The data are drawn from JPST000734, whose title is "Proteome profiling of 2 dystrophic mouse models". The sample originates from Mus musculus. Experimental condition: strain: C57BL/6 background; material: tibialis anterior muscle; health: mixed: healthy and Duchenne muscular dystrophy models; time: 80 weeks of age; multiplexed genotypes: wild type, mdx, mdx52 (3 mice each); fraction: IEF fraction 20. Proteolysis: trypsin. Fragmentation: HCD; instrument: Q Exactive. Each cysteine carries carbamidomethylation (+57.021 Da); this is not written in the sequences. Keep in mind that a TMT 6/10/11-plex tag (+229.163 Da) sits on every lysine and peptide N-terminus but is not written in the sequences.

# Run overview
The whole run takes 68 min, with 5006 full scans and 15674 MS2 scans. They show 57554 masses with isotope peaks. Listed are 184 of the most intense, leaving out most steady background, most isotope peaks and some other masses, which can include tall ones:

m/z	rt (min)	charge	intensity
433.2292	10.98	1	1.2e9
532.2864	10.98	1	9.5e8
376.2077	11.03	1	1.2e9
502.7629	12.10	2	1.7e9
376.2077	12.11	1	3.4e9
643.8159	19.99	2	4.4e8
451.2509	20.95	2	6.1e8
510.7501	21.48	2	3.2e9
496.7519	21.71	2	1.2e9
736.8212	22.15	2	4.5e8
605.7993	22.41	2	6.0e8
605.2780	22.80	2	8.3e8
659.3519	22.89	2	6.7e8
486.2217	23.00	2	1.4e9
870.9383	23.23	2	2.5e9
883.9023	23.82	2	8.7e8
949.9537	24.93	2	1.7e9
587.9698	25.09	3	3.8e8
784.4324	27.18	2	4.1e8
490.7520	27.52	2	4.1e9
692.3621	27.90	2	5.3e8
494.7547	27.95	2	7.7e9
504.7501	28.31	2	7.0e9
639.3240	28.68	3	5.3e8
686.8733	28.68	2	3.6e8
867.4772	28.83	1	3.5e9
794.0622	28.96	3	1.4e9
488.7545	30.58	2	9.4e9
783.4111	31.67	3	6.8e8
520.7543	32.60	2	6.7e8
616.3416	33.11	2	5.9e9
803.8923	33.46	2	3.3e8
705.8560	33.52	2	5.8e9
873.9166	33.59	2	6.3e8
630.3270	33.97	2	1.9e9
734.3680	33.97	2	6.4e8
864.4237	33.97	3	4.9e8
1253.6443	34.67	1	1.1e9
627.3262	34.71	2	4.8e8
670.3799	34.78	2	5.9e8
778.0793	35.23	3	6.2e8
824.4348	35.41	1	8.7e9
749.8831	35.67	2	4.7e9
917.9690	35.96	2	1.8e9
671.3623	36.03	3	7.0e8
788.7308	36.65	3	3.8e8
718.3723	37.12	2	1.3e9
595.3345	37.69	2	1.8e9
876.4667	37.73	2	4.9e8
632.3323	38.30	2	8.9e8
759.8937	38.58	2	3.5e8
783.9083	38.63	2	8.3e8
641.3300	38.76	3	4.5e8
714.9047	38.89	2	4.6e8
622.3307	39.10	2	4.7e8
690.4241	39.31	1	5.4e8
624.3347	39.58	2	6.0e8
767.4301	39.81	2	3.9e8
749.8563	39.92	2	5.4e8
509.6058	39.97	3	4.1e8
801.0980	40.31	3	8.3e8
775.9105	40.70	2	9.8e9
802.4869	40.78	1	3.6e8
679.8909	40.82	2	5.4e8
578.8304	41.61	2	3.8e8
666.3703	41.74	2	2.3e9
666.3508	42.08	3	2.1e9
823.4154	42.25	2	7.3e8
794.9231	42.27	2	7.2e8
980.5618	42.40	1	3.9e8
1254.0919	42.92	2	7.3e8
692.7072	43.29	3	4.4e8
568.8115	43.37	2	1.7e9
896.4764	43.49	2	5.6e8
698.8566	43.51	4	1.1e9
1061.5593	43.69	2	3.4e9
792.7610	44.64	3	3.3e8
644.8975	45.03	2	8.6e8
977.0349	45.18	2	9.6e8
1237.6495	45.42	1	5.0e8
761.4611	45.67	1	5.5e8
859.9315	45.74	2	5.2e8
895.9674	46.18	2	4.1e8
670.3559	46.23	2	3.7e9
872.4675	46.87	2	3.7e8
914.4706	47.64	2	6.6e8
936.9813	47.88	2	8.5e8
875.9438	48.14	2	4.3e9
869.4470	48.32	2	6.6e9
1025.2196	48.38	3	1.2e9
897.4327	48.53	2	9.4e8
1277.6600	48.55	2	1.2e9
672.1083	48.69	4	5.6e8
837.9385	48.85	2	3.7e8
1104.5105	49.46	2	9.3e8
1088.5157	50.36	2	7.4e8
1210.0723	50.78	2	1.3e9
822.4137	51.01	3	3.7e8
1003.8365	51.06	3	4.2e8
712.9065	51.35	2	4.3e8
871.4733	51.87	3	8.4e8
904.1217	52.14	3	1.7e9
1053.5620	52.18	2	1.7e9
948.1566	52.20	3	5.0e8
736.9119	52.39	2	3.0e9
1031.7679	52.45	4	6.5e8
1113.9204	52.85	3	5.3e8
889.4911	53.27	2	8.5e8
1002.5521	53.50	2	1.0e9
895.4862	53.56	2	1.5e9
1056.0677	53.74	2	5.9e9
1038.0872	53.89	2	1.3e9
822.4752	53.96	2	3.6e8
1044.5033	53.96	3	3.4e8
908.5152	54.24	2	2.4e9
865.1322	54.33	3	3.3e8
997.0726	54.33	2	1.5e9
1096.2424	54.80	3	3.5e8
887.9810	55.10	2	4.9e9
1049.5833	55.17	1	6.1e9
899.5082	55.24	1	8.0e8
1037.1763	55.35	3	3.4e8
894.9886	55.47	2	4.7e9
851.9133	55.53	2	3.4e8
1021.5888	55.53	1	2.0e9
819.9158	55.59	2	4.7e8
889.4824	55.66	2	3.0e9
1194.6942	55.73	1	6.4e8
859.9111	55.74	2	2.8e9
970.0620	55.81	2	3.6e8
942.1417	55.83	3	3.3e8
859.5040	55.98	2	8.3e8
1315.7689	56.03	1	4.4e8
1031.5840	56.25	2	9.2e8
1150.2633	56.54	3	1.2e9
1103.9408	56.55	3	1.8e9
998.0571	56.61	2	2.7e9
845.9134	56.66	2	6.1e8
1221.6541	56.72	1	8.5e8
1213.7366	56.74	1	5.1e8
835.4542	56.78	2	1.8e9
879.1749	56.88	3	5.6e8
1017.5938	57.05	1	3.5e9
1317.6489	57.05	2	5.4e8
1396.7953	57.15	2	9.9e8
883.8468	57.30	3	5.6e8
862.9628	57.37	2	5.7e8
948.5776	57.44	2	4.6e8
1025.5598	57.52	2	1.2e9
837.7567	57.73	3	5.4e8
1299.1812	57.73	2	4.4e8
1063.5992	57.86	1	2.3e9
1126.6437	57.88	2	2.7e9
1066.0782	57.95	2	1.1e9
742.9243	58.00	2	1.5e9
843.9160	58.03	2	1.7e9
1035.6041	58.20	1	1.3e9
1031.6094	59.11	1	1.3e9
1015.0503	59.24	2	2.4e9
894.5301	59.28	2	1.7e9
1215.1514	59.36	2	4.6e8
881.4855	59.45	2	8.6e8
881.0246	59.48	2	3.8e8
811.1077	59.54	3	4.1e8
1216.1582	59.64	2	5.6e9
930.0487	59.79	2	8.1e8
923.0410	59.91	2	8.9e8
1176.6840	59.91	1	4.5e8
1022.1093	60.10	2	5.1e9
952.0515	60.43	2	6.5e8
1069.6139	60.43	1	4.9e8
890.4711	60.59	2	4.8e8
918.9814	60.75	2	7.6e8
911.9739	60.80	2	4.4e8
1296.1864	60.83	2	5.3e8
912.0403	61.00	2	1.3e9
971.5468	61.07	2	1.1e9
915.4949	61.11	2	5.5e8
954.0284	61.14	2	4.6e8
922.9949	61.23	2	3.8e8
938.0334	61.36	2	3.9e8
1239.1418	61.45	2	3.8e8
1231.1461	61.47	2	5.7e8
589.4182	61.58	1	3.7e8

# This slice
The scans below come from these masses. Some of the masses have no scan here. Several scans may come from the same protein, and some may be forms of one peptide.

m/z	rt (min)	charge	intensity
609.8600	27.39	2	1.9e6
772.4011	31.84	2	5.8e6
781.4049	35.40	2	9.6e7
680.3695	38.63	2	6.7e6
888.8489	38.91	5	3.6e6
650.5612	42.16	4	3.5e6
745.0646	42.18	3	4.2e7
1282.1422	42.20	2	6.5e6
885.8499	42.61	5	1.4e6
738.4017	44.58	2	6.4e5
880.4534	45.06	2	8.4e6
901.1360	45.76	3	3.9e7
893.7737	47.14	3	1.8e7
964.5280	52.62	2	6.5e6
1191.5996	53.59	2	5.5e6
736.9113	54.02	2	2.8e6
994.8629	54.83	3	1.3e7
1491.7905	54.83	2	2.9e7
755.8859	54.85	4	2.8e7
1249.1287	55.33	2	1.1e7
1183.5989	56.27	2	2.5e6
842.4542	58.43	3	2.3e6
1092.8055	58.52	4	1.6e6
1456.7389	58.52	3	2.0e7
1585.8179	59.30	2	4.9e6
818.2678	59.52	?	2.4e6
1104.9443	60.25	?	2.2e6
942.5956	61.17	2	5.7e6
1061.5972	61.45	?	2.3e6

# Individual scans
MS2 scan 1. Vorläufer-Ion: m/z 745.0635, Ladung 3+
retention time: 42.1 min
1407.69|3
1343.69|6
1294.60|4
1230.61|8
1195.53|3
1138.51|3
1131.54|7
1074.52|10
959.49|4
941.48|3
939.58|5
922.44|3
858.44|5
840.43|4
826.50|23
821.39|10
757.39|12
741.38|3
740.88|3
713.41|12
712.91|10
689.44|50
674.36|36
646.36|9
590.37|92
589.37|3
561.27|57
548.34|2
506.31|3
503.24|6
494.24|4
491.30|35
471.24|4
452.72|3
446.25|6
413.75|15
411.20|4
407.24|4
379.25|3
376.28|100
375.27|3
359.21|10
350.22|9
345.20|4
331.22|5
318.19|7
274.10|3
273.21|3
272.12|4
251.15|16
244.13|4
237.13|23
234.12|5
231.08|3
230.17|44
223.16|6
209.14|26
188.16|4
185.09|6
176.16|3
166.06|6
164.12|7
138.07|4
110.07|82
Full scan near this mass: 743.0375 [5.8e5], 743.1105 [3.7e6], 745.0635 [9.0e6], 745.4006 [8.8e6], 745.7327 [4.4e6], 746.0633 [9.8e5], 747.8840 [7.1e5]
Marked peaks: 376.28: y1; 491.30: y2; 590.37: y3; 689.44: y4; 826.50: y5; 413.75: y5^2; 939.58: y6; 548.34: y8^2; 359.21: b1; 446.25: b2; 561.27: b3; 674.36: b4; 821.39: b5; 922.44: b6; 1138.51: b8; 1195.53: b9; 1294.60: b10; 1407.69: b11; 757.39: b5-CH4SO; 858.44: b6-CH4SO; 959.49: b7-CH4SO; 1074.52: b8-CH4SO; 1131.54: b9-CH4SO; 1230.61: b10-CH4SO; 1343.69: b11-CH4SO; 331.22: a1; 646.36: a4; 209.14: HV-CO internal; 223.16: IH-CO internal; 237.13: HV internal; 251.15: IH internal; 272.12: N[Deamidated]GV internal; 274.10: TN[Deamidated]G internal; 350.22: VIH internal; 407.24: GVIH internal; 110.07: immonium H; 230.17: intact tag
Candidates, best first:
* ESDIM[Oxidation]TTN[Deamidated]GVIHVVDK, 98%
From: Periostin (Postn, Q62009)

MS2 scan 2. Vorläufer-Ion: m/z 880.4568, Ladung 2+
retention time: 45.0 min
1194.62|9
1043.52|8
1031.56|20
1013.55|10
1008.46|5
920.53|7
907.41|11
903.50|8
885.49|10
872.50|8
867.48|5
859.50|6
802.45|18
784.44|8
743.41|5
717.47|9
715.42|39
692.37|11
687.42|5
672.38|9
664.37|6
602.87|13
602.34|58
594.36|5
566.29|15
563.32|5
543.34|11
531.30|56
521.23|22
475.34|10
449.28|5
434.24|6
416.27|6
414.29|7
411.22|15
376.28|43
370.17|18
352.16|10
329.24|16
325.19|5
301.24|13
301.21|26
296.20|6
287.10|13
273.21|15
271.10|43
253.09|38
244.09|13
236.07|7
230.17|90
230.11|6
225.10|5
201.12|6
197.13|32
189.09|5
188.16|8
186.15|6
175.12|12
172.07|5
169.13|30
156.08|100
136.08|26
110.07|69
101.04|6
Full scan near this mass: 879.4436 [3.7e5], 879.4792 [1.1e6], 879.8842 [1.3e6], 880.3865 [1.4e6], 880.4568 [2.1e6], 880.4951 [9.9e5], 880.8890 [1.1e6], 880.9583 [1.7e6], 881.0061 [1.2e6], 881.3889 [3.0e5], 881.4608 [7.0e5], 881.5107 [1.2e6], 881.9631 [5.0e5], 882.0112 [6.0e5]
Marked peaks: 156.08: y1; 271.10: y2; 370.17: y3; 566.29: y5; 329.24: b1; 416.27: b2; 531.30: b3; 602.34: b4; 715.42: b5; 802.45: b6; 903.50: b7; 1031.56: b8; 1194.62: b9; 253.09: y2-H2O; 352.16: y3-H2O; 784.44: b6-H2O; 885.49: b7-H2O; 1013.55: b8-H2O; 301.24: a1; 687.42: a5; 169.13: PV-CO internal; 189.09: ST internal; 197.13: PV internal; 201.12: IS internal; 230.11: TQ internal; 296.20: PVV internal; 411.22: PVVD internal; 110.07: immonium H; 136.08: immonium Y; 230.17: intact tag
Candidates, best first:
* VSDAISTQYPVVDH, 99%
From: Succinate dehydrogenase [ubiquinone] flavoprotein subunit, mitochondrial (Sdha, Q8K2B3)

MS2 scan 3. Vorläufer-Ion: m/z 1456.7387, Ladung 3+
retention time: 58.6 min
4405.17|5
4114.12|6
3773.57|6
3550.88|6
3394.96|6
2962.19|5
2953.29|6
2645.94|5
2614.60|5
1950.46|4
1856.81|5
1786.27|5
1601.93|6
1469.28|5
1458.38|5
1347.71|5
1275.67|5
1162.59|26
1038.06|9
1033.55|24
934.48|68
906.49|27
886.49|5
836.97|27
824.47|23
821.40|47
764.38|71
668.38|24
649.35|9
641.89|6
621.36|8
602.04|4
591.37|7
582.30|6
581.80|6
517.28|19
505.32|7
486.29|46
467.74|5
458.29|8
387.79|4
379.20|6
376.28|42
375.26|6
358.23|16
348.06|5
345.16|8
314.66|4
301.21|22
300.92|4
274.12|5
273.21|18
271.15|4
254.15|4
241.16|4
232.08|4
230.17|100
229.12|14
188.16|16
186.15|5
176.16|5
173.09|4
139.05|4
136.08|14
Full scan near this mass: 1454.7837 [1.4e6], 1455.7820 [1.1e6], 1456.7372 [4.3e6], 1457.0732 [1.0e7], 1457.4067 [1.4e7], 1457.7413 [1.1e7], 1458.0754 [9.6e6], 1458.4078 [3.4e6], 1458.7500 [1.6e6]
Marked peaks: 376.28: y1; 505.32: y2; 668.38: y3; 824.47: y5; 591.37: y6^2; 641.89: y7^2; 836.97: y10^2; 1038.06: y14^2; 301.21: b1; 358.23: b2; 486.29: b3; 649.35: b4; 764.38: b5; 821.40: b6; 934.48: b7; 1033.55: b8; 1162.59: b9; 1275.67: b10; 273.21: a1; 458.29: a3; 621.36: a4; 906.49: a7; 173.09: AT internal; 229.12: VE internal; 232.08: CA internal; 274.12: IC internal; 345.16: ICA internal; 136.08: immonium Y; 230.17: intact tag
Candidates, best first:
* AGQYDGLVELATICALCNDSSLDFNETKGVYEK, 99%
From: Sarcoplasmic/endoplasmic reticulum calcium ATPase 1 (Atp2a1, Q8R429)

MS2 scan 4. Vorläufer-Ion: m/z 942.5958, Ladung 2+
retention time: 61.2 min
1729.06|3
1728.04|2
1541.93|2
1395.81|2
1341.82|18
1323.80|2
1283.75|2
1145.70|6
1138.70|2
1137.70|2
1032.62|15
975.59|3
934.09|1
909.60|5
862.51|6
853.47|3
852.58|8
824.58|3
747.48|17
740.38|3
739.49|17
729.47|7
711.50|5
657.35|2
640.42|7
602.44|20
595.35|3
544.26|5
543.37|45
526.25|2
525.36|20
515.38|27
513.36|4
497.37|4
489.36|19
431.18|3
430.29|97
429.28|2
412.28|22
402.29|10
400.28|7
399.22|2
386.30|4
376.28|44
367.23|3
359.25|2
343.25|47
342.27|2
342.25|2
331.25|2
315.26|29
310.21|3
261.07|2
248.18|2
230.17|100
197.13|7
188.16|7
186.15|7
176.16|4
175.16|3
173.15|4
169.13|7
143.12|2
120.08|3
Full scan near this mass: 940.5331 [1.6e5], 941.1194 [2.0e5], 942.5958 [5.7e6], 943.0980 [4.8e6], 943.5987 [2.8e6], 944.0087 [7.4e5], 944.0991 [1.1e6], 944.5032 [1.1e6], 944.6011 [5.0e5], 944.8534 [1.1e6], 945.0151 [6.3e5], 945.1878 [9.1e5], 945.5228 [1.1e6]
Marked peaks: no assignments
Candidates, best first: unidentified

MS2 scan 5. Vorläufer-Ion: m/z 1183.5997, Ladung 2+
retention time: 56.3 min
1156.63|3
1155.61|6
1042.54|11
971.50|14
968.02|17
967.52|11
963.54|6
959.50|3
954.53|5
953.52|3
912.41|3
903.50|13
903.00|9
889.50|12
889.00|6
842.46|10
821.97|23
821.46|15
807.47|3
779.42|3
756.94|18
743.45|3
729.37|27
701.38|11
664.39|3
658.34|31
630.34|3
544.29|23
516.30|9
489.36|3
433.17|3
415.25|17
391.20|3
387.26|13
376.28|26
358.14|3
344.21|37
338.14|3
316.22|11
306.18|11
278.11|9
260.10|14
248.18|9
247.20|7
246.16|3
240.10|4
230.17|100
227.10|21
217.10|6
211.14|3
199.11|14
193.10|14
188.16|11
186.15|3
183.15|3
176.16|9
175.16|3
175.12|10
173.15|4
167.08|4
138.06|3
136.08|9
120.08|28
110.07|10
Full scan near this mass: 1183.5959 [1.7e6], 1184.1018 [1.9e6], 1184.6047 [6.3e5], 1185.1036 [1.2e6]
Marked peaks: 433.17: y4; 344.21: b1; 415.25: b2; 544.29: b3; 658.34: b4; 729.37: b5; 842.46: b6; 971.50: b7; 1042.54: b8; 1155.61: b9; 756.94: b10^2; 821.46: b11^2; 903.00: b12^2; 967.52: b13^2; 316.22: a1; 387.26: a2; 516.30: a3; 630.34: a4; 701.38: a5; 358.14: PEM internal; 779.42: KEYE internal; 136.08: immonium Y; 230.17: intact tag; 821.97: b11^2 M+1; 903.50: b12^2 M+1; 968.02: b13^2 M+1
Candidates, best first:
* NAENAIEALKEYEPEMG, 99%
From: Sarcoplasmic/endoplasmic reticulum calcium ATPase 1 (Atp2a1, Q8R429) (or a close relative)

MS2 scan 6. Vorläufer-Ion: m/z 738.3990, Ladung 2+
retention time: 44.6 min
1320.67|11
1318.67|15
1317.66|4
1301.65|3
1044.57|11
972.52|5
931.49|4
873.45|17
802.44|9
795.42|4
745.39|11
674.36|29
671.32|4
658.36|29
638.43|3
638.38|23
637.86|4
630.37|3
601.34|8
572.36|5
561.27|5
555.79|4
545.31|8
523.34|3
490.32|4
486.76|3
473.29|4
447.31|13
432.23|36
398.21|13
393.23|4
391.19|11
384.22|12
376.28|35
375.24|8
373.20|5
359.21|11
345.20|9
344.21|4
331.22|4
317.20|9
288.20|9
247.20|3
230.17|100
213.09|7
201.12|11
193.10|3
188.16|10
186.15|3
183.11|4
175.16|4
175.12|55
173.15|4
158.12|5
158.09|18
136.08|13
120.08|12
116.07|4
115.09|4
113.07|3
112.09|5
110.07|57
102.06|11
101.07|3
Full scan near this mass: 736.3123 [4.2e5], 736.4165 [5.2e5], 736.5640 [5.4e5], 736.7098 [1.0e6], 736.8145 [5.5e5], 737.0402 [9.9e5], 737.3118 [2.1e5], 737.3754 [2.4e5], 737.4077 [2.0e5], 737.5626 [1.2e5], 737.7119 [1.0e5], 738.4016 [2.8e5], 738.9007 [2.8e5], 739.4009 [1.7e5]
Marked peaks: 175.12: y1; 288.20: y2; 375.24: y3; 802.44: y7; 931.49: y8; 1044.57: y9; 317.20: b1; 432.23: b2; 545.31: b3; 674.36: b4; 745.39: b5; 873.45: b6; 972.52: b7; 158.09: y1-NH3; 101.07: immonium Q; 102.06: immonium E; 112.09: immonium R-NH3; 230.17: intact tag
Candidates, best first:
* SDLEAQVESLR, 99%
From: Keratin, type I cuticular Ha4 (Krt34, Q9D646) (or a close relative), a common contaminant

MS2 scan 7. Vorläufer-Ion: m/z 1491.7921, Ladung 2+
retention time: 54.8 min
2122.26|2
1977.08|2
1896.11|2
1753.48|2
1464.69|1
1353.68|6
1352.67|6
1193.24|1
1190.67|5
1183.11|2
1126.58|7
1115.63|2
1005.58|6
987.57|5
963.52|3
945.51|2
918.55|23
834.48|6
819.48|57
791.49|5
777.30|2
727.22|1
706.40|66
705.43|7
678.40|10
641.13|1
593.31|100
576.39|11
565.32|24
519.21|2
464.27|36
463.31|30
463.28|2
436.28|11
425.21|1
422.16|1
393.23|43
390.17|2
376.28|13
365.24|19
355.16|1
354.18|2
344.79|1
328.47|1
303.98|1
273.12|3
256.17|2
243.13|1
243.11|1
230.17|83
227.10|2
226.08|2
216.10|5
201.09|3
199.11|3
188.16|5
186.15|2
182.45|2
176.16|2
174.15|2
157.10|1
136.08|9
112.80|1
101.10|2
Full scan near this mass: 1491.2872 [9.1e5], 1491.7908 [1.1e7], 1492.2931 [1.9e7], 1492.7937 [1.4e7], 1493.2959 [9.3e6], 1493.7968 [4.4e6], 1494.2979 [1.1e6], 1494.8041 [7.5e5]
Marked peaks: 376.28: y1; 463.31: y2; 576.39: y3; 705.43: y4; 834.48: y5; 963.52: y6; 1126.58: y7; 393.23: b1; 464.27: b2; 593.31: b3; 706.40: b4; 819.48: b5; 918.55: b6; 1005.58: b7; 1190.67: b9; 945.51: y6-H2O; 987.57: b7-H2O; 1115.63: b8-H2O; 365.24: a1; 436.28: a2; 565.32: a3; 678.40: a4; 791.49: a5; 157.10: GV internal; 199.11: PE-CO internal; 201.09: AE internal; 216.10: SQ internal; 227.10: PE internal; 243.11: NQ internal; 243.13: EL internal; 256.17: GVV internal; 273.12: SQG internal; 355.16: QPE internal; 390.17: PEY internal; 422.16: EYE internal; 519.21: PEYE internal; 136.08: immonium Y; 230.17: intact tag
Candidates, best first:
* YAELLVSQGVVNQPEYEEEISK, 99%
From: 2-oxoglutarate dehydrogenase complex component E1 (Ogdh, Q60597)

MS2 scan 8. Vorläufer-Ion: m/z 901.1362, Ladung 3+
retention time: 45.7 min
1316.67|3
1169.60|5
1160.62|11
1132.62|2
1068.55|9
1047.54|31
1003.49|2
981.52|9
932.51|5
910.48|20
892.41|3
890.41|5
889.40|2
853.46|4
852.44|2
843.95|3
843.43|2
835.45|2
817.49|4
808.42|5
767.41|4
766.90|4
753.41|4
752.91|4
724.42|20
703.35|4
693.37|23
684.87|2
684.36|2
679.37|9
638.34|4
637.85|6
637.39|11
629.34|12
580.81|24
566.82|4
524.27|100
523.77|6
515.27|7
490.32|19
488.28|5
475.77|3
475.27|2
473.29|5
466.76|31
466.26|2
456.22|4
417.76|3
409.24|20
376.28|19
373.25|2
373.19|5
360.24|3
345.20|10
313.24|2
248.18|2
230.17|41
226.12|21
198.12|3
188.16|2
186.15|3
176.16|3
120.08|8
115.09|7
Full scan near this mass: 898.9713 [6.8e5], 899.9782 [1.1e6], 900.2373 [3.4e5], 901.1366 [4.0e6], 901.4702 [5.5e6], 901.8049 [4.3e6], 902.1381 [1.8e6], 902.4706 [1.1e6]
Marked peaks: 376.28: y1; 490.32: y2; 637.39: y3; 724.42: y4; 853.46: y5; 910.48: y6; 981.52: y7; 1068.55: y8; 1169.60: y9; 1316.67: y10; 345.20: b1; 817.49: b3; 409.24: b3^2; 932.51: b4; 466.76: b4^2; 1047.54: b5; 524.27: b5^2; 1160.62: b6; 580.81: b6^2; 629.34: b7^2; 693.37: b8^2; 766.90: b9^2; 473.29: y2-NH3; 835.45: y5-H2O; 515.27: b5-H2O^2; 684.36: b8-H2O^2; 808.42: b10-H2O^2; 1132.62: a6; 198.12: PQ-CO internal; 226.12: PQ internal; 373.19: PQF internal; 703.35: KDDD internal; 120.08: immonium F; 230.17: intact tag; 684.87: b8-H2O^2 M+1; 767.41: b9^2 M+1
Candidates, best first:
* DKDDDLPQFTSAGESFNK, 99%
From: Cytosol aminopeptidase (Lap3, Q9CPY7)

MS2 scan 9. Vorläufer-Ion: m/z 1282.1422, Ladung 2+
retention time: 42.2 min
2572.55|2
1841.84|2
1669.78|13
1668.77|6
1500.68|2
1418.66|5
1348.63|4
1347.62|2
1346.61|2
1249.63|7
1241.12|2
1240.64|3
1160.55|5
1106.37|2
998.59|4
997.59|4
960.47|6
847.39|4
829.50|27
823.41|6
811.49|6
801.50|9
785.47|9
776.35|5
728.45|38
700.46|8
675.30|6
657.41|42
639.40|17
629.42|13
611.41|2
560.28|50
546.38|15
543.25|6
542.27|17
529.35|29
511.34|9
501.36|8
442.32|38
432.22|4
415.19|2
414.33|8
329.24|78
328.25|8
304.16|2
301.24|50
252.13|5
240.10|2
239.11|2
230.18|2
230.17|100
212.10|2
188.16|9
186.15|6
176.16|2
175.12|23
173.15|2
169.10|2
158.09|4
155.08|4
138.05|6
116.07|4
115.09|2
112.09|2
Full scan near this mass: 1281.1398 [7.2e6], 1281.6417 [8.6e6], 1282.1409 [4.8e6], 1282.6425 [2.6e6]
Marked peaks: 175.12: y1; 304.16: y2; 432.22: y3; 560.28: y4; 675.30: y5; 776.35: y6; 847.39: y7; 960.47: y8; 1160.55: y10; 1346.61: y12; 329.24: b1; 442.32: b2; 529.35: b3; 657.41: b4; 728.45: b5; 829.50: b6; 997.59: b8; 158.09: y1-NH3; 415.19: y3-NH3; 542.27: y4-H2O; 543.25: y4-NH3; 1500.68: y14-CH4SO; 1668.77: y16-CH4SO; 511.34: b3-H2O; 639.40: b4-H2O; 811.49: b6-H2O; 301.24: a1; 414.33: a2; 501.36: a3; 629.42: a4; 700.46: a5; 801.50: a6; 169.10: PA internal; 112.09: immonium R-NH3; 230.17: intact tag; 998.59: b8 M+1; 1347.62: y12 M+1; 1348.63: y12 M+2; 1669.78: y16-CH4SO M+1
Candidates, best first:
* VLSQATPAM[Oxidation]AGEAELATDQQER as its M+2 isotope, 99%
From: Hsp70-binding protein 1 (Hspbp1, Q99P31)

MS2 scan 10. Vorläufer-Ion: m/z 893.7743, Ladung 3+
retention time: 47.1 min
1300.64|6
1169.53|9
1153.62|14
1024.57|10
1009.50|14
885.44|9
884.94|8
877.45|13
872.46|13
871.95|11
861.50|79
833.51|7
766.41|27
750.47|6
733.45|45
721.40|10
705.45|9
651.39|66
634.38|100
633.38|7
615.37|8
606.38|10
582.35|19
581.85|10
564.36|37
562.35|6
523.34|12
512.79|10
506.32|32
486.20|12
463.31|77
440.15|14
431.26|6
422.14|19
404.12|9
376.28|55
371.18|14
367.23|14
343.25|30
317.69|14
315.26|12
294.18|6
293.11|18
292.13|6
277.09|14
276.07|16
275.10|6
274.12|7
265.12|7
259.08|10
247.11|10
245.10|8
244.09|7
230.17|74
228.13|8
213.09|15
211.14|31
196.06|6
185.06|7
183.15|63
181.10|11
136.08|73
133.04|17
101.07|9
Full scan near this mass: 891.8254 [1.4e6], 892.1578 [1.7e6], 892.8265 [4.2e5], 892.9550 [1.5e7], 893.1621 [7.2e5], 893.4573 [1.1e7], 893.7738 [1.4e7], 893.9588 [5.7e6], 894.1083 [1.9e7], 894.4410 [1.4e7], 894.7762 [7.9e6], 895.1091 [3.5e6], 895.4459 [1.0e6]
Marked peaks: 376.28: y1; 463.31: y2; 564.36: y3; 651.39: y4; 766.41: y5; 1009.50: y7; 1169.53: y8; 343.25: b1; 506.32: b2; 634.38: b3; 733.45: b4; 861.50: b5; 1024.57: b6; 1153.62: b7; 1300.64: b8; 633.38: y4-H2O; 877.45: y6-NH3; 315.26: a1; 606.38: a3; 705.45: a4; 833.51: a5; 183.15: PL-CO internal; 211.14: PL internal; 228.13: QV internal; 244.09: DQ internal; 245.10: M[Oxidation]P internal; 259.08: EM[Oxidation]-H2O internal; 265.12: YE-CO internal; 274.12: LC internal; 275.10: YE-H2O internal; 276.07: CD internal; 277.09: EM[Oxidation] internal; 292.13: YQ internal; 293.11: YE internal; 371.18: PLC internal; 404.12: CDQ internal; 422.14: YEM[Oxidation]-H2O internal; 440.15: YEM[Oxidation] internal; 486.20: PLCD internal; 101.07: immonium Q; 133.04: immonium C(cam); 136.08: immonium Y; 230.17: intact tag
Candidates, best first:
* LYQVQYEM[Oxidation]PLCDQDSTSK, 99%
From: Synaptophysin-like protein 2 (Sypl2, O89104)

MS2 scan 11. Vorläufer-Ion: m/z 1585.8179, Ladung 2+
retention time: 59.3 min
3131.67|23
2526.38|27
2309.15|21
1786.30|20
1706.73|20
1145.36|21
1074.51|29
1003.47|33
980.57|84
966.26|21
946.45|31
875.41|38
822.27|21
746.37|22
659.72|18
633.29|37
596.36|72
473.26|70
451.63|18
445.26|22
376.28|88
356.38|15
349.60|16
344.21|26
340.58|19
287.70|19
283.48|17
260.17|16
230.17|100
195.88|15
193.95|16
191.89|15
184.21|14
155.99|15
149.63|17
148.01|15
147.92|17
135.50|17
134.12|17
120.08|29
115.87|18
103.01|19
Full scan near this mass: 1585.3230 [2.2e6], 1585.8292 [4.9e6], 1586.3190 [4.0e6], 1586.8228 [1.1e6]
Marked peaks: 376.28: y1; 596.36: y3; 980.57: y7; 344.21: b1; 473.26: b2; 633.29: b3; 746.37: b4; 875.41: b5; 946.45: b6; 1003.47: b7; 1074.51: b8; 445.26: a2; 120.08: immonium F; 230.17: intact tag
Candidates, best first:
* NECLEAGALFQDPSFPALPSSLGYK as its M+1 isotope, 85%
From: Calpain-2 catalytic subunit (Capn2, O08529)

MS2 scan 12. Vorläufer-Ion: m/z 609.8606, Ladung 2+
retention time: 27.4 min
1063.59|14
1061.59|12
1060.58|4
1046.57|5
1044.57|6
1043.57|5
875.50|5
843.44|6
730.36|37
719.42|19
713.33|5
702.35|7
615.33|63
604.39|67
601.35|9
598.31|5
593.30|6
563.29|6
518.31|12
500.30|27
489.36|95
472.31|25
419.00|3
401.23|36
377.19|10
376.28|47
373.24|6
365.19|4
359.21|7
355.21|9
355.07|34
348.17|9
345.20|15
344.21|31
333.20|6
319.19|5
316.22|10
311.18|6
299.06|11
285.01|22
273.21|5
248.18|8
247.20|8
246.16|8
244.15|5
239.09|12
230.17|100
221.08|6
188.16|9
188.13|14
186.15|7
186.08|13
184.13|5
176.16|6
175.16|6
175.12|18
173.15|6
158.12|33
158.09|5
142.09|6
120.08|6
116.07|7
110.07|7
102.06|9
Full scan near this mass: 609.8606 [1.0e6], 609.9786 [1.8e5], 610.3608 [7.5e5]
Marked peaks: 376.28: y1; 489.36: y2; 604.39: y3; 719.42: y4; 875.50: y6; 344.21: b1; 401.23: b2; 500.30: b3; 615.33: b4; 730.36: b5; 843.44: b6; 598.31: b4-NH3; 713.33: b5-NH3; 316.22: a1; 373.24: a2; 472.31: a3; 601.35: p-NH3^2; 230.17: intact tag
Candidates, best first:
* NGVN[Deamidated]DIK, 99%
From: cAMP-dependent protein kinase catalytic subunit alpha (Prkaca, P05132)

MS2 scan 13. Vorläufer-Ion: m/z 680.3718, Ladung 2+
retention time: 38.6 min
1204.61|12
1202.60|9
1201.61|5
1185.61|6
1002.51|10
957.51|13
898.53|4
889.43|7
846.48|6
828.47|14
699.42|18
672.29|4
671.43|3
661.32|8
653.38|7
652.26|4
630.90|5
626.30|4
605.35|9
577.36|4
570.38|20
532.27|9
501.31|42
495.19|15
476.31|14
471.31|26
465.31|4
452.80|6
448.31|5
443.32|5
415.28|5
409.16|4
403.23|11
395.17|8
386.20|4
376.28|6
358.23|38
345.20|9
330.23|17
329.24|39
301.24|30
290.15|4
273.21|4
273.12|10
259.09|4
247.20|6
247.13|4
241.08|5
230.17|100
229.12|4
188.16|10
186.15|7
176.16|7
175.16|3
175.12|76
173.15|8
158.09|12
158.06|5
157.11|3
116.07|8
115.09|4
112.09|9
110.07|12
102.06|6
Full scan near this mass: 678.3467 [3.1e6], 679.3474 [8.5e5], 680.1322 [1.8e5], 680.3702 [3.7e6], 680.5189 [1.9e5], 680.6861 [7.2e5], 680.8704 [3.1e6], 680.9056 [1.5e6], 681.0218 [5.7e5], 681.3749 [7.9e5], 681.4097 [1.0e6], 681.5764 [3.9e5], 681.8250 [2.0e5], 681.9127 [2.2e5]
Marked peaks: 175.12: y1; 290.15: y2; 403.23: y3; 532.27: y4; 661.32: y5; 889.43: y7; 1002.51: y8; 358.23: b1; 471.31: b2; 570.38: b3; 699.42: b4; 828.47: b5; 957.51: b6; 1185.61: b8; 157.11: y1-H2O; 158.09: y1-NH3; 273.12: y2-NH3; 386.20: y3-NH3; 330.23: a1; 443.32: a2; 671.43: a4; 102.06: immonium E; 112.09: immonium R-NH3; 230.17: intact tag
Candidates, best first:
* QLVEEELDR, 99%
From: Tropomyosin alpha-1 chain (Tpm1, P58771) (or a close relative)

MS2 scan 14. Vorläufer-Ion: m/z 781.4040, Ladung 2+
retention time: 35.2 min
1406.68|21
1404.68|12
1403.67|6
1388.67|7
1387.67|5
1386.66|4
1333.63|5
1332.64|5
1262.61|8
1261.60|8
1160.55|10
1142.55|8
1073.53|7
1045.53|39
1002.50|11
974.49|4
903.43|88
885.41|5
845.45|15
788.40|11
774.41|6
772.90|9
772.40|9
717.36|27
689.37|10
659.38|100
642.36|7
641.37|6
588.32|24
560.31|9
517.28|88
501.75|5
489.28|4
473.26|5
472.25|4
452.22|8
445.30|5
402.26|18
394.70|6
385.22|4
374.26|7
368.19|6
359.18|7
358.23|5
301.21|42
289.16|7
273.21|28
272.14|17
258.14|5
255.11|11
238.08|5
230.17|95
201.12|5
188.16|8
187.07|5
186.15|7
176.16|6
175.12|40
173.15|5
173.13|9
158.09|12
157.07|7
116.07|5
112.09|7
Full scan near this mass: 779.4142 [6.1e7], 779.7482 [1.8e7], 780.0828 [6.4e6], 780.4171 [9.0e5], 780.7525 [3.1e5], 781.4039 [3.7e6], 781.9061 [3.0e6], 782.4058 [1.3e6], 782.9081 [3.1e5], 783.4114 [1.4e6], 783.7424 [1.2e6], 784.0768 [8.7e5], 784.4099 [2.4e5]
Marked peaks: 175.12: y1; 289.16: y2; 489.28: y4; 560.31: y5; 659.38: y6; 774.41: y7; 845.45: y8; 974.49: y9; 1045.53: y10; 1261.60: y12; 301.21: b1; 402.26: b2; 517.28: b3; 588.32: b4; 717.36: b5; 788.40: b6; 903.43: b7; 1002.50: b8; 1073.53: b9; 1160.55: b10; 158.09: y1-NH3; 272.14: y2-NH3; 385.22: y3-NH3; 472.25: y4-NH3; 641.37: y6-H2O; 642.36: y6-NH3; 885.41: b7-H2O; 1142.55: b10-H2O; 273.21: a1; 374.26: a2; 689.37: a5; 772.40: p-H2O^2; 772.90: p-NH3^2; 173.13: SL-CO internal; 187.07: DA internal; 201.12: SL internal; 258.14: VAS internal; 112.09: immonium R-NH3; 230.17: intact tag; 1262.61: y12 M+1
Candidates, best first:
* ATDAEADVASLNR, 99%
From: Tropomyosin alpha-1 chain (Tpm1, P58771) (or a close relative)

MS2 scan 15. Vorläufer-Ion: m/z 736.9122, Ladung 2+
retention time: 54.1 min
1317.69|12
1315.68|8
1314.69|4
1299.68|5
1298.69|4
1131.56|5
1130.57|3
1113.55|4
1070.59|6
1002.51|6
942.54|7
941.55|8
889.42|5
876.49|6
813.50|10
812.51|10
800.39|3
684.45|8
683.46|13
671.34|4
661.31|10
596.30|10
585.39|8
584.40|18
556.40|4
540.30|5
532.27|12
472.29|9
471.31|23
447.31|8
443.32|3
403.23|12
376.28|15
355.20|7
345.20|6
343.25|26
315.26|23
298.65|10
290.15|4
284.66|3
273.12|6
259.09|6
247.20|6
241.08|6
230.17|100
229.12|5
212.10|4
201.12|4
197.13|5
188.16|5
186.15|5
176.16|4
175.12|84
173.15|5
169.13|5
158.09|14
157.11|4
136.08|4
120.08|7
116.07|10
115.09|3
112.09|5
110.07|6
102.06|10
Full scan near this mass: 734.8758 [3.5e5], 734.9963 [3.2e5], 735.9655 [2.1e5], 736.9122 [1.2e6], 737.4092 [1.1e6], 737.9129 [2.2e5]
Relative to scan 13, the neutral mass is about 113.08 Da heavier. Recurring here: that scan's y1, y2, y3, y4, y5, y7 and y8. Moved by the same mass: scan 13's b1 to 471.31 (b2 here), b2 to 584.40 (b3 here), b3 to 683.46 (b4 here), b4 to 812.51 (b5 here), b5 to 941.55 (b6 here).
Marked peaks: 175.12: y1; 290.15: y2; 403.23: y3; 532.27: y4; 661.31: y5; 889.42: y7; 1002.51: y8; 1130.57: y9; 343.25: b1; 471.31: b2; 584.40: b3; 683.46: b4; 812.51: b5; 941.55: b6; 1070.59: b7; 157.11: y1-H2O; 158.09: y1-NH3; 273.12: y2-NH3; 1113.55: y9-NH3; 315.26: a1; 443.32: a2; 556.40: a3; 201.12: VE-CO internal; 229.12: VE internal; 241.08: EE-H2O internal; 259.09: EE internal; 102.06: immonium E; 112.09: immonium R-NH3; 230.17: intact tag
Candidates, best first:
* IQLVEEELDR, 99%
From: Tropomyosin alpha-1 chain (Tpm1, P58771) (or a close relative)

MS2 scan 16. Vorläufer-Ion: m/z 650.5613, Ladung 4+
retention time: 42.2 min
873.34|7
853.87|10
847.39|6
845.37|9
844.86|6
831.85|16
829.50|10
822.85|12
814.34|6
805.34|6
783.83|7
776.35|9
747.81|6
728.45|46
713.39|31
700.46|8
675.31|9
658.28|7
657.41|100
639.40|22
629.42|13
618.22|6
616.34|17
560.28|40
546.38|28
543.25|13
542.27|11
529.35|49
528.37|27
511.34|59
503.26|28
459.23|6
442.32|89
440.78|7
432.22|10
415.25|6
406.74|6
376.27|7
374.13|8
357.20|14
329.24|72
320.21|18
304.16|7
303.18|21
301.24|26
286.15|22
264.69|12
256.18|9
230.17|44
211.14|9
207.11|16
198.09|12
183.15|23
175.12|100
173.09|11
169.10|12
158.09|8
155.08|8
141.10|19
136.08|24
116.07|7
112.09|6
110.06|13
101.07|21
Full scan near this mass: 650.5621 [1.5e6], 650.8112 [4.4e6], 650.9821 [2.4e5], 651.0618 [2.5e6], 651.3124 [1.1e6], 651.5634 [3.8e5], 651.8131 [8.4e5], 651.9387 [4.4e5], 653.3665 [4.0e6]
Marked peaks: 175.12: y1; 304.16: y2; 432.22: y3; 560.28: y4; 675.31: y5; 776.35: y6; 847.39: y7; 329.24: b1; 442.32: b2; 529.35: b3; 657.41: b4; 728.45: b5; 829.50: b6; 158.09: y1-NH3; 286.15: y2-H2O; 542.27: y4-H2O; 543.25: y4-NH3; 658.28: y5-NH3; 511.34: b3-H2O; 639.40: b4-H2O; 301.24: a1; 629.42: a4; 700.46: a5; 141.10: PA-CO internal; 155.08: AT-H2O internal; 169.10: PA internal; 173.09: AT internal; 101.07: immonium Q; 112.09: immonium R-NH3; 230.17: intact tag
Candidates, best first:
* VLSQATPAM[Oxidation]AGEAELATDQQER with a calcium ion in place of two protons (+37.947 Da) (unlocalised), 80%
* VLSQATP[Oxidation]AMAGEAELATDQQER, carrying a calcium ion in place of two protons (+37.947 Da) at an undetermined site, 10%
From: Hsp70-binding protein 1 (Hspbp1, Q99P31)

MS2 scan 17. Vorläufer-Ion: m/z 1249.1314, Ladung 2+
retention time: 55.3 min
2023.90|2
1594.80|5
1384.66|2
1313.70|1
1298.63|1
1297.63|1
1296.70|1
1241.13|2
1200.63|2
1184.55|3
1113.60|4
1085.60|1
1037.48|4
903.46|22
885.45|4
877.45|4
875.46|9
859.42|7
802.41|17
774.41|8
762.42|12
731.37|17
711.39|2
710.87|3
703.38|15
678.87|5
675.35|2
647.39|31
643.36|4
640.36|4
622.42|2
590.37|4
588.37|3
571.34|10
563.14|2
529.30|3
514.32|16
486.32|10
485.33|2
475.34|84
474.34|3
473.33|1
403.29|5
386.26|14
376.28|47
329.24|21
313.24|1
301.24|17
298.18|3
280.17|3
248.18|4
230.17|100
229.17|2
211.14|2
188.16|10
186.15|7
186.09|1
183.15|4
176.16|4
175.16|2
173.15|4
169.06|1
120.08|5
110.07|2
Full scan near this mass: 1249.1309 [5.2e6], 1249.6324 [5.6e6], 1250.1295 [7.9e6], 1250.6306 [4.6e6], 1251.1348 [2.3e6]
Marked peaks: 376.28: y1; 475.34: y2; 590.37: y3; 647.39: y4; 762.42: y5; 877.45: y6; 1037.48: y7; 1184.55: y8; 1297.63: y9; 1384.66: y10; 1594.80: y12; 329.24: b1; 386.26: b2; 514.32: b3; 571.34: b4; 731.37: b5; 802.41: b6; 903.46: b7; 1113.60: b9; 1200.63: b10; 1313.70: b11; 885.45: b7-H2O; 301.24: a1; 486.32: a3; 703.38: a5; 774.41: a6; 875.46: a7; 1085.60: a9; 183.15: PL-CO internal; 186.09: GQ internal; 211.14: PL internal; 280.17: PLS-H2O internal; 298.18: PLS internal; 120.08: immonium F; 230.17: intact tag; 1298.63: y9 M+1
Candidates, best first:
* VGQGCATPLSLFCDDGDVK, 99%
From: Prolyl-tRNA synthetase associated domain-containing protein 1 (Prorsd1, Q9D820)

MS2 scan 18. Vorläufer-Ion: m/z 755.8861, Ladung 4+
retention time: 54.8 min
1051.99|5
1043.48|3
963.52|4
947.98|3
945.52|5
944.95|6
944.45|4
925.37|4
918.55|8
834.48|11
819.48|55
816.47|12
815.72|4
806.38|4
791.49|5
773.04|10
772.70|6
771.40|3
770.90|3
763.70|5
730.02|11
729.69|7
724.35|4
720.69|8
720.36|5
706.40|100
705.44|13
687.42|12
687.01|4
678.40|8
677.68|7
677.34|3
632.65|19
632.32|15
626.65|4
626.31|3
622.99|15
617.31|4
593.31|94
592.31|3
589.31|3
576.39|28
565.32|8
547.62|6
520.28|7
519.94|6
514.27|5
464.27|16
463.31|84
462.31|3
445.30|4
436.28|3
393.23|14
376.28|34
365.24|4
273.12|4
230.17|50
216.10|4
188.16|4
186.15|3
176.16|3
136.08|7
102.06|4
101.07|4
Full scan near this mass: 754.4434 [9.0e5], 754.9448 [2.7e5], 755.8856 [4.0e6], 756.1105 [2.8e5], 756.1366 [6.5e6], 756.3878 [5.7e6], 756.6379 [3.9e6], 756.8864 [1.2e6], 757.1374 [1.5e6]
Against scan 7, this peptide measures about 37.95 Da heavier. Shared peaks include that scan's b5, b6, y1, y2, y3, y4, y5 and y6.
Marked peaks: 376.28: y1; 463.31: y2; 576.39: y3; 705.44: y4; 834.48: y5; 963.52: y6; 944.45: y14^2; 1051.99: y16^2; 393.23: b1; 464.27: b2; 593.31: b3; 706.40: b4; 819.48: b5; 918.55: b6; 445.30: y2-H2O; 687.42: y4-H2O; 816.47: y5-H2O; 1043.48: y16-NH3^2; 365.24: a1; 436.28: a2; 565.32: a3; 678.40: a4; 791.49: a5; 216.10: SQ internal; 273.12: SQG internal; 101.07: immonium Q; 102.06: immonium E; 136.08: immonium Y; 230.17: intact tag; 944.95: y14^2 M+1
Candidates, best first:
* YAELLVSQGVVNQPEYEEEISK, carrying a calcium ion in place of two protons (+37.947 Da) at an undetermined site, 90%
From: 2-oxoglutarate dehydrogenase complex component E1 (Ogdh, Q60597)

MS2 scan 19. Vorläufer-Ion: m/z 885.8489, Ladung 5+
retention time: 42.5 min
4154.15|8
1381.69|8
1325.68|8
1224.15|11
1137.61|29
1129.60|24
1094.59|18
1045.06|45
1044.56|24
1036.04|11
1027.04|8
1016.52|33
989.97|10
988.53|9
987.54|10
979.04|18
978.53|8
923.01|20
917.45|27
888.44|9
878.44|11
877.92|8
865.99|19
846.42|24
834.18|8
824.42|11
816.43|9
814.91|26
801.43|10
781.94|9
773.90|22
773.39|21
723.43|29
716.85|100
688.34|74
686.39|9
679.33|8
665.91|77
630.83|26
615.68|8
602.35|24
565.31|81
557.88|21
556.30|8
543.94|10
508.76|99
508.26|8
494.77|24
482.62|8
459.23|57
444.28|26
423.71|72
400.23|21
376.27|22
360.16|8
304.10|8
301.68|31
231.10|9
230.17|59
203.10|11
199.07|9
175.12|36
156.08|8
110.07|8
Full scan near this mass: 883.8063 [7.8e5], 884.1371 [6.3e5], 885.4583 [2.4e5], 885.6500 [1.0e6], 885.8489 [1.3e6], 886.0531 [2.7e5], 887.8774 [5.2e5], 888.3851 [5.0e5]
Marked peaks: 175.12: y1; 400.23: y3; 557.88: y5^2; 665.91: y7^2; 444.28: y7^3; 723.43: y8^2; 482.62: y8^3; 865.99: y11^2; 923.01: y12^2; 615.68: y12^3; 987.54: y13^2; 1044.56: y14^2; 1137.61: y16^2; 602.35: b3; 301.68: b3^2; 846.42: b5; 423.71: b5^2; 917.45: b6; 459.23: b6^2; 1016.52: b7; 508.76: b7^2; 1129.60: b8; 565.31: b8^2; 630.83: b9^2; 688.34: b10^2; 716.85: b11^2; 773.39: b12^2; 888.44: b14^2; 978.53: y13-H2O^2; 1036.04: y14-NH3^2; 556.30: b8-H2O^2; 679.33: b10-H2O^2; 814.91: b13-H2O^2; 988.53: a7; 203.10: TE-CO internal; 231.10: TE internal; 304.10: MDG internal; 360.16: LMD internal; 230.17: intact tag; 773.90: b12^2 M+1; 979.04: y13-H2O^2 M+1; 1045.06: y14^2 M+1
Candidates, best first:
* RTDEDAVLMDGLTESDTASVNENGLDDSEKKPQR as its M+2 isotope, 75%
* RTDEDAVLMDGLTESDTASVN[Deamidated]ENGLDDSEKKPQR as its M+1 isotope, 20%
From: RNA-binding protein FXR1 (Fxr1, Q61584)

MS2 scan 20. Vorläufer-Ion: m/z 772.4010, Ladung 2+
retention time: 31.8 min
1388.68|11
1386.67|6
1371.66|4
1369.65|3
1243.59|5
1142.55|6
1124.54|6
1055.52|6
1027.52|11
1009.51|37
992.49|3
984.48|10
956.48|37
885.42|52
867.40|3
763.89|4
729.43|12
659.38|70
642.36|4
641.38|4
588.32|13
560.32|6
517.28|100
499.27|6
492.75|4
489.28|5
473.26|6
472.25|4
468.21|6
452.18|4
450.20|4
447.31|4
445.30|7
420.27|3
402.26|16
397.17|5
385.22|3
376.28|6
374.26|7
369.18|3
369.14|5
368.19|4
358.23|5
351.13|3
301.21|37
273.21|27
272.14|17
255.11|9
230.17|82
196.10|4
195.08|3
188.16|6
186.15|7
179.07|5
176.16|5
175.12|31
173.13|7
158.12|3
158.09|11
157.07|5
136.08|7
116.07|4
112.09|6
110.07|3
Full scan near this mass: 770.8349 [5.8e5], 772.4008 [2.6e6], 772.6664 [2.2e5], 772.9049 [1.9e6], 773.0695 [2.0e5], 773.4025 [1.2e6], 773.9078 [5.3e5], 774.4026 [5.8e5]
Relative to scan 14, this peptide measures about 18.01 Da lighter. Recurring here: that scan's b1, b2, b3, b4, y1, y4, y5 and y6. Moved by the same mass: scan 14's b7 to 885.42, b8 to 984.48, b9 to 1055.52, b10 to 1142.55, y9 to 956.48.
Marked peaks: 175.12: y1; 489.28: y4; 560.32: y5; 659.38: y6; 956.48: y9; 1027.52: y10; 1243.59: y12; 301.21: b1; 402.26: b2; 517.28: b3; 588.32: b4; 885.42: b7; 984.48: b8; 1055.52: b9; 1142.55: b10; 158.09: y1-NH3; 272.14: y2-NH3; 385.22: y3-NH3; 472.25: y4-NH3; 641.38: y6-H2O; 642.36: y6-NH3; 1009.51: y10-H2O; 499.27: b3-H2O; 867.40: b7-H2O; 1124.54: b10-H2O; 273.21: a1; 374.26: a2; 763.89: p-NH3^2; 369.14: AEAD[Dehydrated] internal; 397.17: EAD[Dehydrated]V internal; 112.09: immonium R-NH3; 230.17: intact tag
Candidates, best first:
* ATDAEAD[Dehydrated]VASLNR, 75%
* ATDAE[Dehydrated]ADVASLNR, 15%
From: Tropomyosin alpha-1 chain (Tpm1, P58771) (or a close relative)

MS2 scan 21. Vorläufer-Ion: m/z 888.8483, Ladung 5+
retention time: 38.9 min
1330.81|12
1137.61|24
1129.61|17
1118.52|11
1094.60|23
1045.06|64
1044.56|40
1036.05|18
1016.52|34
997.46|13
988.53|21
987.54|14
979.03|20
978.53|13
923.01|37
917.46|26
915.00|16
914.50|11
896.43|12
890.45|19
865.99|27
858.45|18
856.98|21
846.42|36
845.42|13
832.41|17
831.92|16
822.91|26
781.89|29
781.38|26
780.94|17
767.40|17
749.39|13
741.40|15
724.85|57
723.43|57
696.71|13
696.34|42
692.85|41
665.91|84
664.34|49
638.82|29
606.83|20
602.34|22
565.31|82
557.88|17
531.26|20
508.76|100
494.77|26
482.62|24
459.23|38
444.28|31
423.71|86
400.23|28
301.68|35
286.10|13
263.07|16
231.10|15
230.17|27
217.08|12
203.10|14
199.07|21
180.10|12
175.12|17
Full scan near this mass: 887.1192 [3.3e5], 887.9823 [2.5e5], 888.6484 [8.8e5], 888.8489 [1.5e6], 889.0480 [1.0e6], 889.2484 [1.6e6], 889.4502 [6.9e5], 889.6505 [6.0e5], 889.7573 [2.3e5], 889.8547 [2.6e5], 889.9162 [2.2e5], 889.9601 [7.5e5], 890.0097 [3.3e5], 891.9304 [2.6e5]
Marked peaks: 175.12: y1; 400.23: y3; 557.88: y5^2; 1330.81: y7; 665.91: y7^2; 444.28: y7^3; 723.43: y8^2; 482.62: y8^3; 780.94: y9^2; 865.99: y11^2; 923.01: y12^2; 987.54: y13^2; 1044.56: y14^2; 696.71: y14^3; 1137.61: y16^2; 602.34: b3; 301.68: b3^2; 846.42: b5; 423.71: b5^2; 917.46: b6; 459.23: b6^2; 1016.52: b7; 508.76: b7^2; 1129.61: b8; 565.31: b8^2; 638.82: b9^2; 696.34: b10^2; 724.85: b11^2; 781.38: b12^2; 831.92: b13^2; 896.43: b14^2; 997.46: b16^2; 856.98: y11-H2O^2; 914.50: y12-NH3^2; 978.53: y13-H2O^2; 979.03: y13-NH3^2; 1036.05: y14-NH3^2; 822.91: b13-H2O^2; 1118.52: b19-NH3^2; 199.07: TD-H2O internal; 203.10: TE-CO internal; 217.08: TD internal; 231.10: TE internal; 263.07: M[Oxidation]D internal; 230.17: intact tag; 781.89: b12^2 M+1; 915.00: y12-NH3^2 M+1; 1045.06: y14^2 M+1
Candidates, best first:
* RTDEDAVLM[Oxidation]DGLTESDTASVNENGLDDSEKKPQR as its M+1 isotope, 95%
From: RNA-binding protein FXR1 (Fxr1, Q61584)

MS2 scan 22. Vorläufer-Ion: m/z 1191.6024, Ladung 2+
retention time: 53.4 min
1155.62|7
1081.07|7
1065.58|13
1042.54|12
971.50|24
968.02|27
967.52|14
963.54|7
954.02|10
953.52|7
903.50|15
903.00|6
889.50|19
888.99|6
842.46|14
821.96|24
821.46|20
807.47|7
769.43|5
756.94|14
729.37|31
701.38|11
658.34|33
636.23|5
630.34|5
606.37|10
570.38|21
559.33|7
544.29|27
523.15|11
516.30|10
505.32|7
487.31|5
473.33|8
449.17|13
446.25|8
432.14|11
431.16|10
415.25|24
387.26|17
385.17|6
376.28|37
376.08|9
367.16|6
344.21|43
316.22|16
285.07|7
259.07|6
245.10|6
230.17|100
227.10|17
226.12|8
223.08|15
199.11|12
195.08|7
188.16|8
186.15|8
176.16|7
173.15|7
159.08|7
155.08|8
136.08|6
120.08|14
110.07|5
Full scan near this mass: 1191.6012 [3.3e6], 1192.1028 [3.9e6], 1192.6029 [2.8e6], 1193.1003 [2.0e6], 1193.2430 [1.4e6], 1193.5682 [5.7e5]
Compared with scan 5, the neutral mass is about 16.01 Da heavier. The peaks in common include scan 5's b6, b7, b8, b9, b10^2, b11^2, b12^2 and b13^2. Moved by the same mass: that scan's y4 to 449.17.
Marked peaks: 223.08: y2; 449.17: y4; 344.21: b1; 415.25: b2; 544.29: b3; 658.34: b4; 729.37: b5; 842.46: b6; 971.50: b7; 1042.54: b8; 1155.62: b9; 756.94: b10^2; 821.46: b11^2; 903.00: b12^2; 967.52: b13^2; 159.08: y2-CH4SO; 385.17: y4-CH4SO; 431.16: y4-H2O; 316.22: a1; 387.26: a2; 516.30: a3; 630.34: a4; 701.38: a5; 136.08: immonium Y; 230.17: intact tag; 821.96: b11^2 M+1; 968.02: b13^2 M+1
Candidates, best first:
* NAENAIEALKEYEPEM[Oxidation]G, 98%
From: Sarcoplasmic/endoplasmic reticulum calcium ATPase 1 (Atp2a1, Q8R429) (or a close relative)

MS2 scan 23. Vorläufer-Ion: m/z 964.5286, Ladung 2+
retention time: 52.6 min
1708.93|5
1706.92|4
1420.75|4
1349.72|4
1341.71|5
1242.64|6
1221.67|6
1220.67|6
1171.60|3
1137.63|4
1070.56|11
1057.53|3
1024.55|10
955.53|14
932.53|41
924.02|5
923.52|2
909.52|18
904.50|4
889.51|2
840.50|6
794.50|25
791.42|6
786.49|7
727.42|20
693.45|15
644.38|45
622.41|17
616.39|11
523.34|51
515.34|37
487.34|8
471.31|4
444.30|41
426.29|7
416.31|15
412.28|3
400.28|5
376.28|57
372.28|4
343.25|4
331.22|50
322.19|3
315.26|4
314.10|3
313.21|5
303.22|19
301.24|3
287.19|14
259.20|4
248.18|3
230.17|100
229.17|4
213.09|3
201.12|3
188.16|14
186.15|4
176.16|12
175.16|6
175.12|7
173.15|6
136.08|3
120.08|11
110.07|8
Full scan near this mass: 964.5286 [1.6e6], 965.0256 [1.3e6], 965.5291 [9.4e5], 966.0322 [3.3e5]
Marked peaks: 376.28: y1; 523.34: y2; 622.41: y3; 693.45: y4; 794.50: y5; 909.52: y6; 1024.55: y7; 1137.63: y8; 331.22: b1; 444.30: b2; 515.34: b3; 644.38: b4; 791.42: b5; 904.50: b6; 1220.67: y9-CH4SO; 1349.72: y10-CH4SO; 1420.75: y11-CH4SO; 426.29: b2-H2O; 727.42: b5-CH4SO; 840.50: b6-CH4SO; 955.53: b7-CH4SO; 1070.56: b8-CH4SO; 1171.60: b9-CH4SO; 1242.64: b10-CH4SO; 1341.71: b11-CH4SO; 303.22: a1; 416.31: a2; 487.34: a3; 616.39: a4; 932.53: p-CH4SO^2; 120.08: immonium F; 230.17: intact tag; 1221.67: y9-CH4SO M+1
Candidates, best first:
* TLAEM[Oxidation]IDDTAVFK, 99%
From: Inhibitor of nuclear factor kappa-B kinase-interacting protein (Ikbip, Q9DBZ1)

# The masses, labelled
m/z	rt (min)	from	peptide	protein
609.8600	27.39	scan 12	NGVN[Deamidated]DIK	Prkaca
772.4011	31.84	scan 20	ATDAEAD[Dehydrated]VASLNR (site uncertain)	Tpm1 (or a close relative)
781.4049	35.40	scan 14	ATDAEADVASLNR	Tpm1 (or a close relative)
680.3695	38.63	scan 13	QLVEEELDR	Tpm1 (or a close relative)
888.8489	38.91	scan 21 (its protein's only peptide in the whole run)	RTDEDAVLM[Oxidation]DGLTESDTASVNENGLDDSEKKPQR as its M+1 isotope	Fxr1 (rests on one peptide)
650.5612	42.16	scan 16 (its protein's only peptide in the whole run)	VLSQATPAM[Oxidation]AGEAELATDQQER + a calcium ion in place of two protons (+37.947 Da) (site open) (site uncertain)	Hspbp1 (rests on one peptide)
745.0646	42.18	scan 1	ESDIM[Oxidation]TTN[Deamidated]GVIHVVDK	Postn
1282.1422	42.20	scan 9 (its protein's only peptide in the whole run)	VLSQATPAM[Oxidation]AGEAELATDQQER as its M+2 isotope	Hspbp1 (rests on one peptide)
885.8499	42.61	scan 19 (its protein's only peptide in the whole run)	RTDEDAVLMDGLTESDTASVNENGLDDSEKKPQR as its M+2 isotope (uncertain)	Fxr1 (rests on one peptide)
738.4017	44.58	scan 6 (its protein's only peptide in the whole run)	SDLEAQVESLR	Krt34 (or a close relative), a contaminant (rests on one peptide)
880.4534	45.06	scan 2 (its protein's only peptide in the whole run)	VSDAISTQYPVVDH	Sdha (rests on one peptide)
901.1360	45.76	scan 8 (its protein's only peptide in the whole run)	DKDDDLPQFTSAGESFNK	Lap3 (rests on one peptide)
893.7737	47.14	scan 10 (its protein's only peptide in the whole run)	LYQVQYEM[Oxidation]PLCDQDSTSK	Sypl2 (rests on one peptide)
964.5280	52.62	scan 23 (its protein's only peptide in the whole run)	TLAEM[Oxidation]IDDTAVFK	Ikbip (rests on one peptide)
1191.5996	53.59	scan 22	NAENAIEALKEYEPEM[Oxidation]G	Atp2a1 (or a close relative)
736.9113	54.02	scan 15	IQLVEEELDR	Tpm1 (or a close relative)
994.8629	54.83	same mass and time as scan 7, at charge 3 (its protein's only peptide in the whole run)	YAELLVSQGVVNQPEYEEEISK	Ogdh (rests on one peptide)
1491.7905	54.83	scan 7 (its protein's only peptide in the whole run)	YAELLVSQGVVNQPEYEEEISK	Ogdh (rests on one peptide)
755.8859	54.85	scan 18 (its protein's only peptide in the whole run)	YAELLVSQGVVNQPEYEEEISK and a calcium ion in place of two protons (+37.947 Da), position not fixed by the fragments	Ogdh (rests on one peptide)
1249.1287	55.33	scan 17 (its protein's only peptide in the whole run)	VGQGCATPLSLFCDDGDVK	Prorsd1 (rests on one peptide)
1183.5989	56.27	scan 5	NAENAIEALKEYEPEMG	Atp2a1 (or a close relative)
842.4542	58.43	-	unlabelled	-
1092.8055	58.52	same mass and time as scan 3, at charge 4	AGQYDGLVELATICALCNDSSLDFNETKGVYEK	Atp2a1
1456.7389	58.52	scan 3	AGQYDGLVELATICALCNDSSLDFNETKGVYEK	Atp2a1
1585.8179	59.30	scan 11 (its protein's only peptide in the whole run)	NECLEAGALFQDPSFPALPSSLGYK as its M+1 isotope	Capn2 (rests on one peptide)
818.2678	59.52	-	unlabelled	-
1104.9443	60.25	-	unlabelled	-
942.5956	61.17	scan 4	unlabelled	-
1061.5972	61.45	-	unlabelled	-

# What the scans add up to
- Scans 3, 5 and 22: 2 peptides of Sarcoplasmic/endoplasmic reticulum calcium ATPase 1 (Atp2a1, Q8R429). These scans cover residues 111-127 and 404-436 of its 994 residues. 1 of the peptides could also come from a close relative.
- Scans 13, 14, 15 and 20: 3 peptides of Tropomyosin alpha-1 chain (Tpm1, P58771). These scans cover residues 78-90 and 92-101 of its 284 residues. Each could also come from a close relative.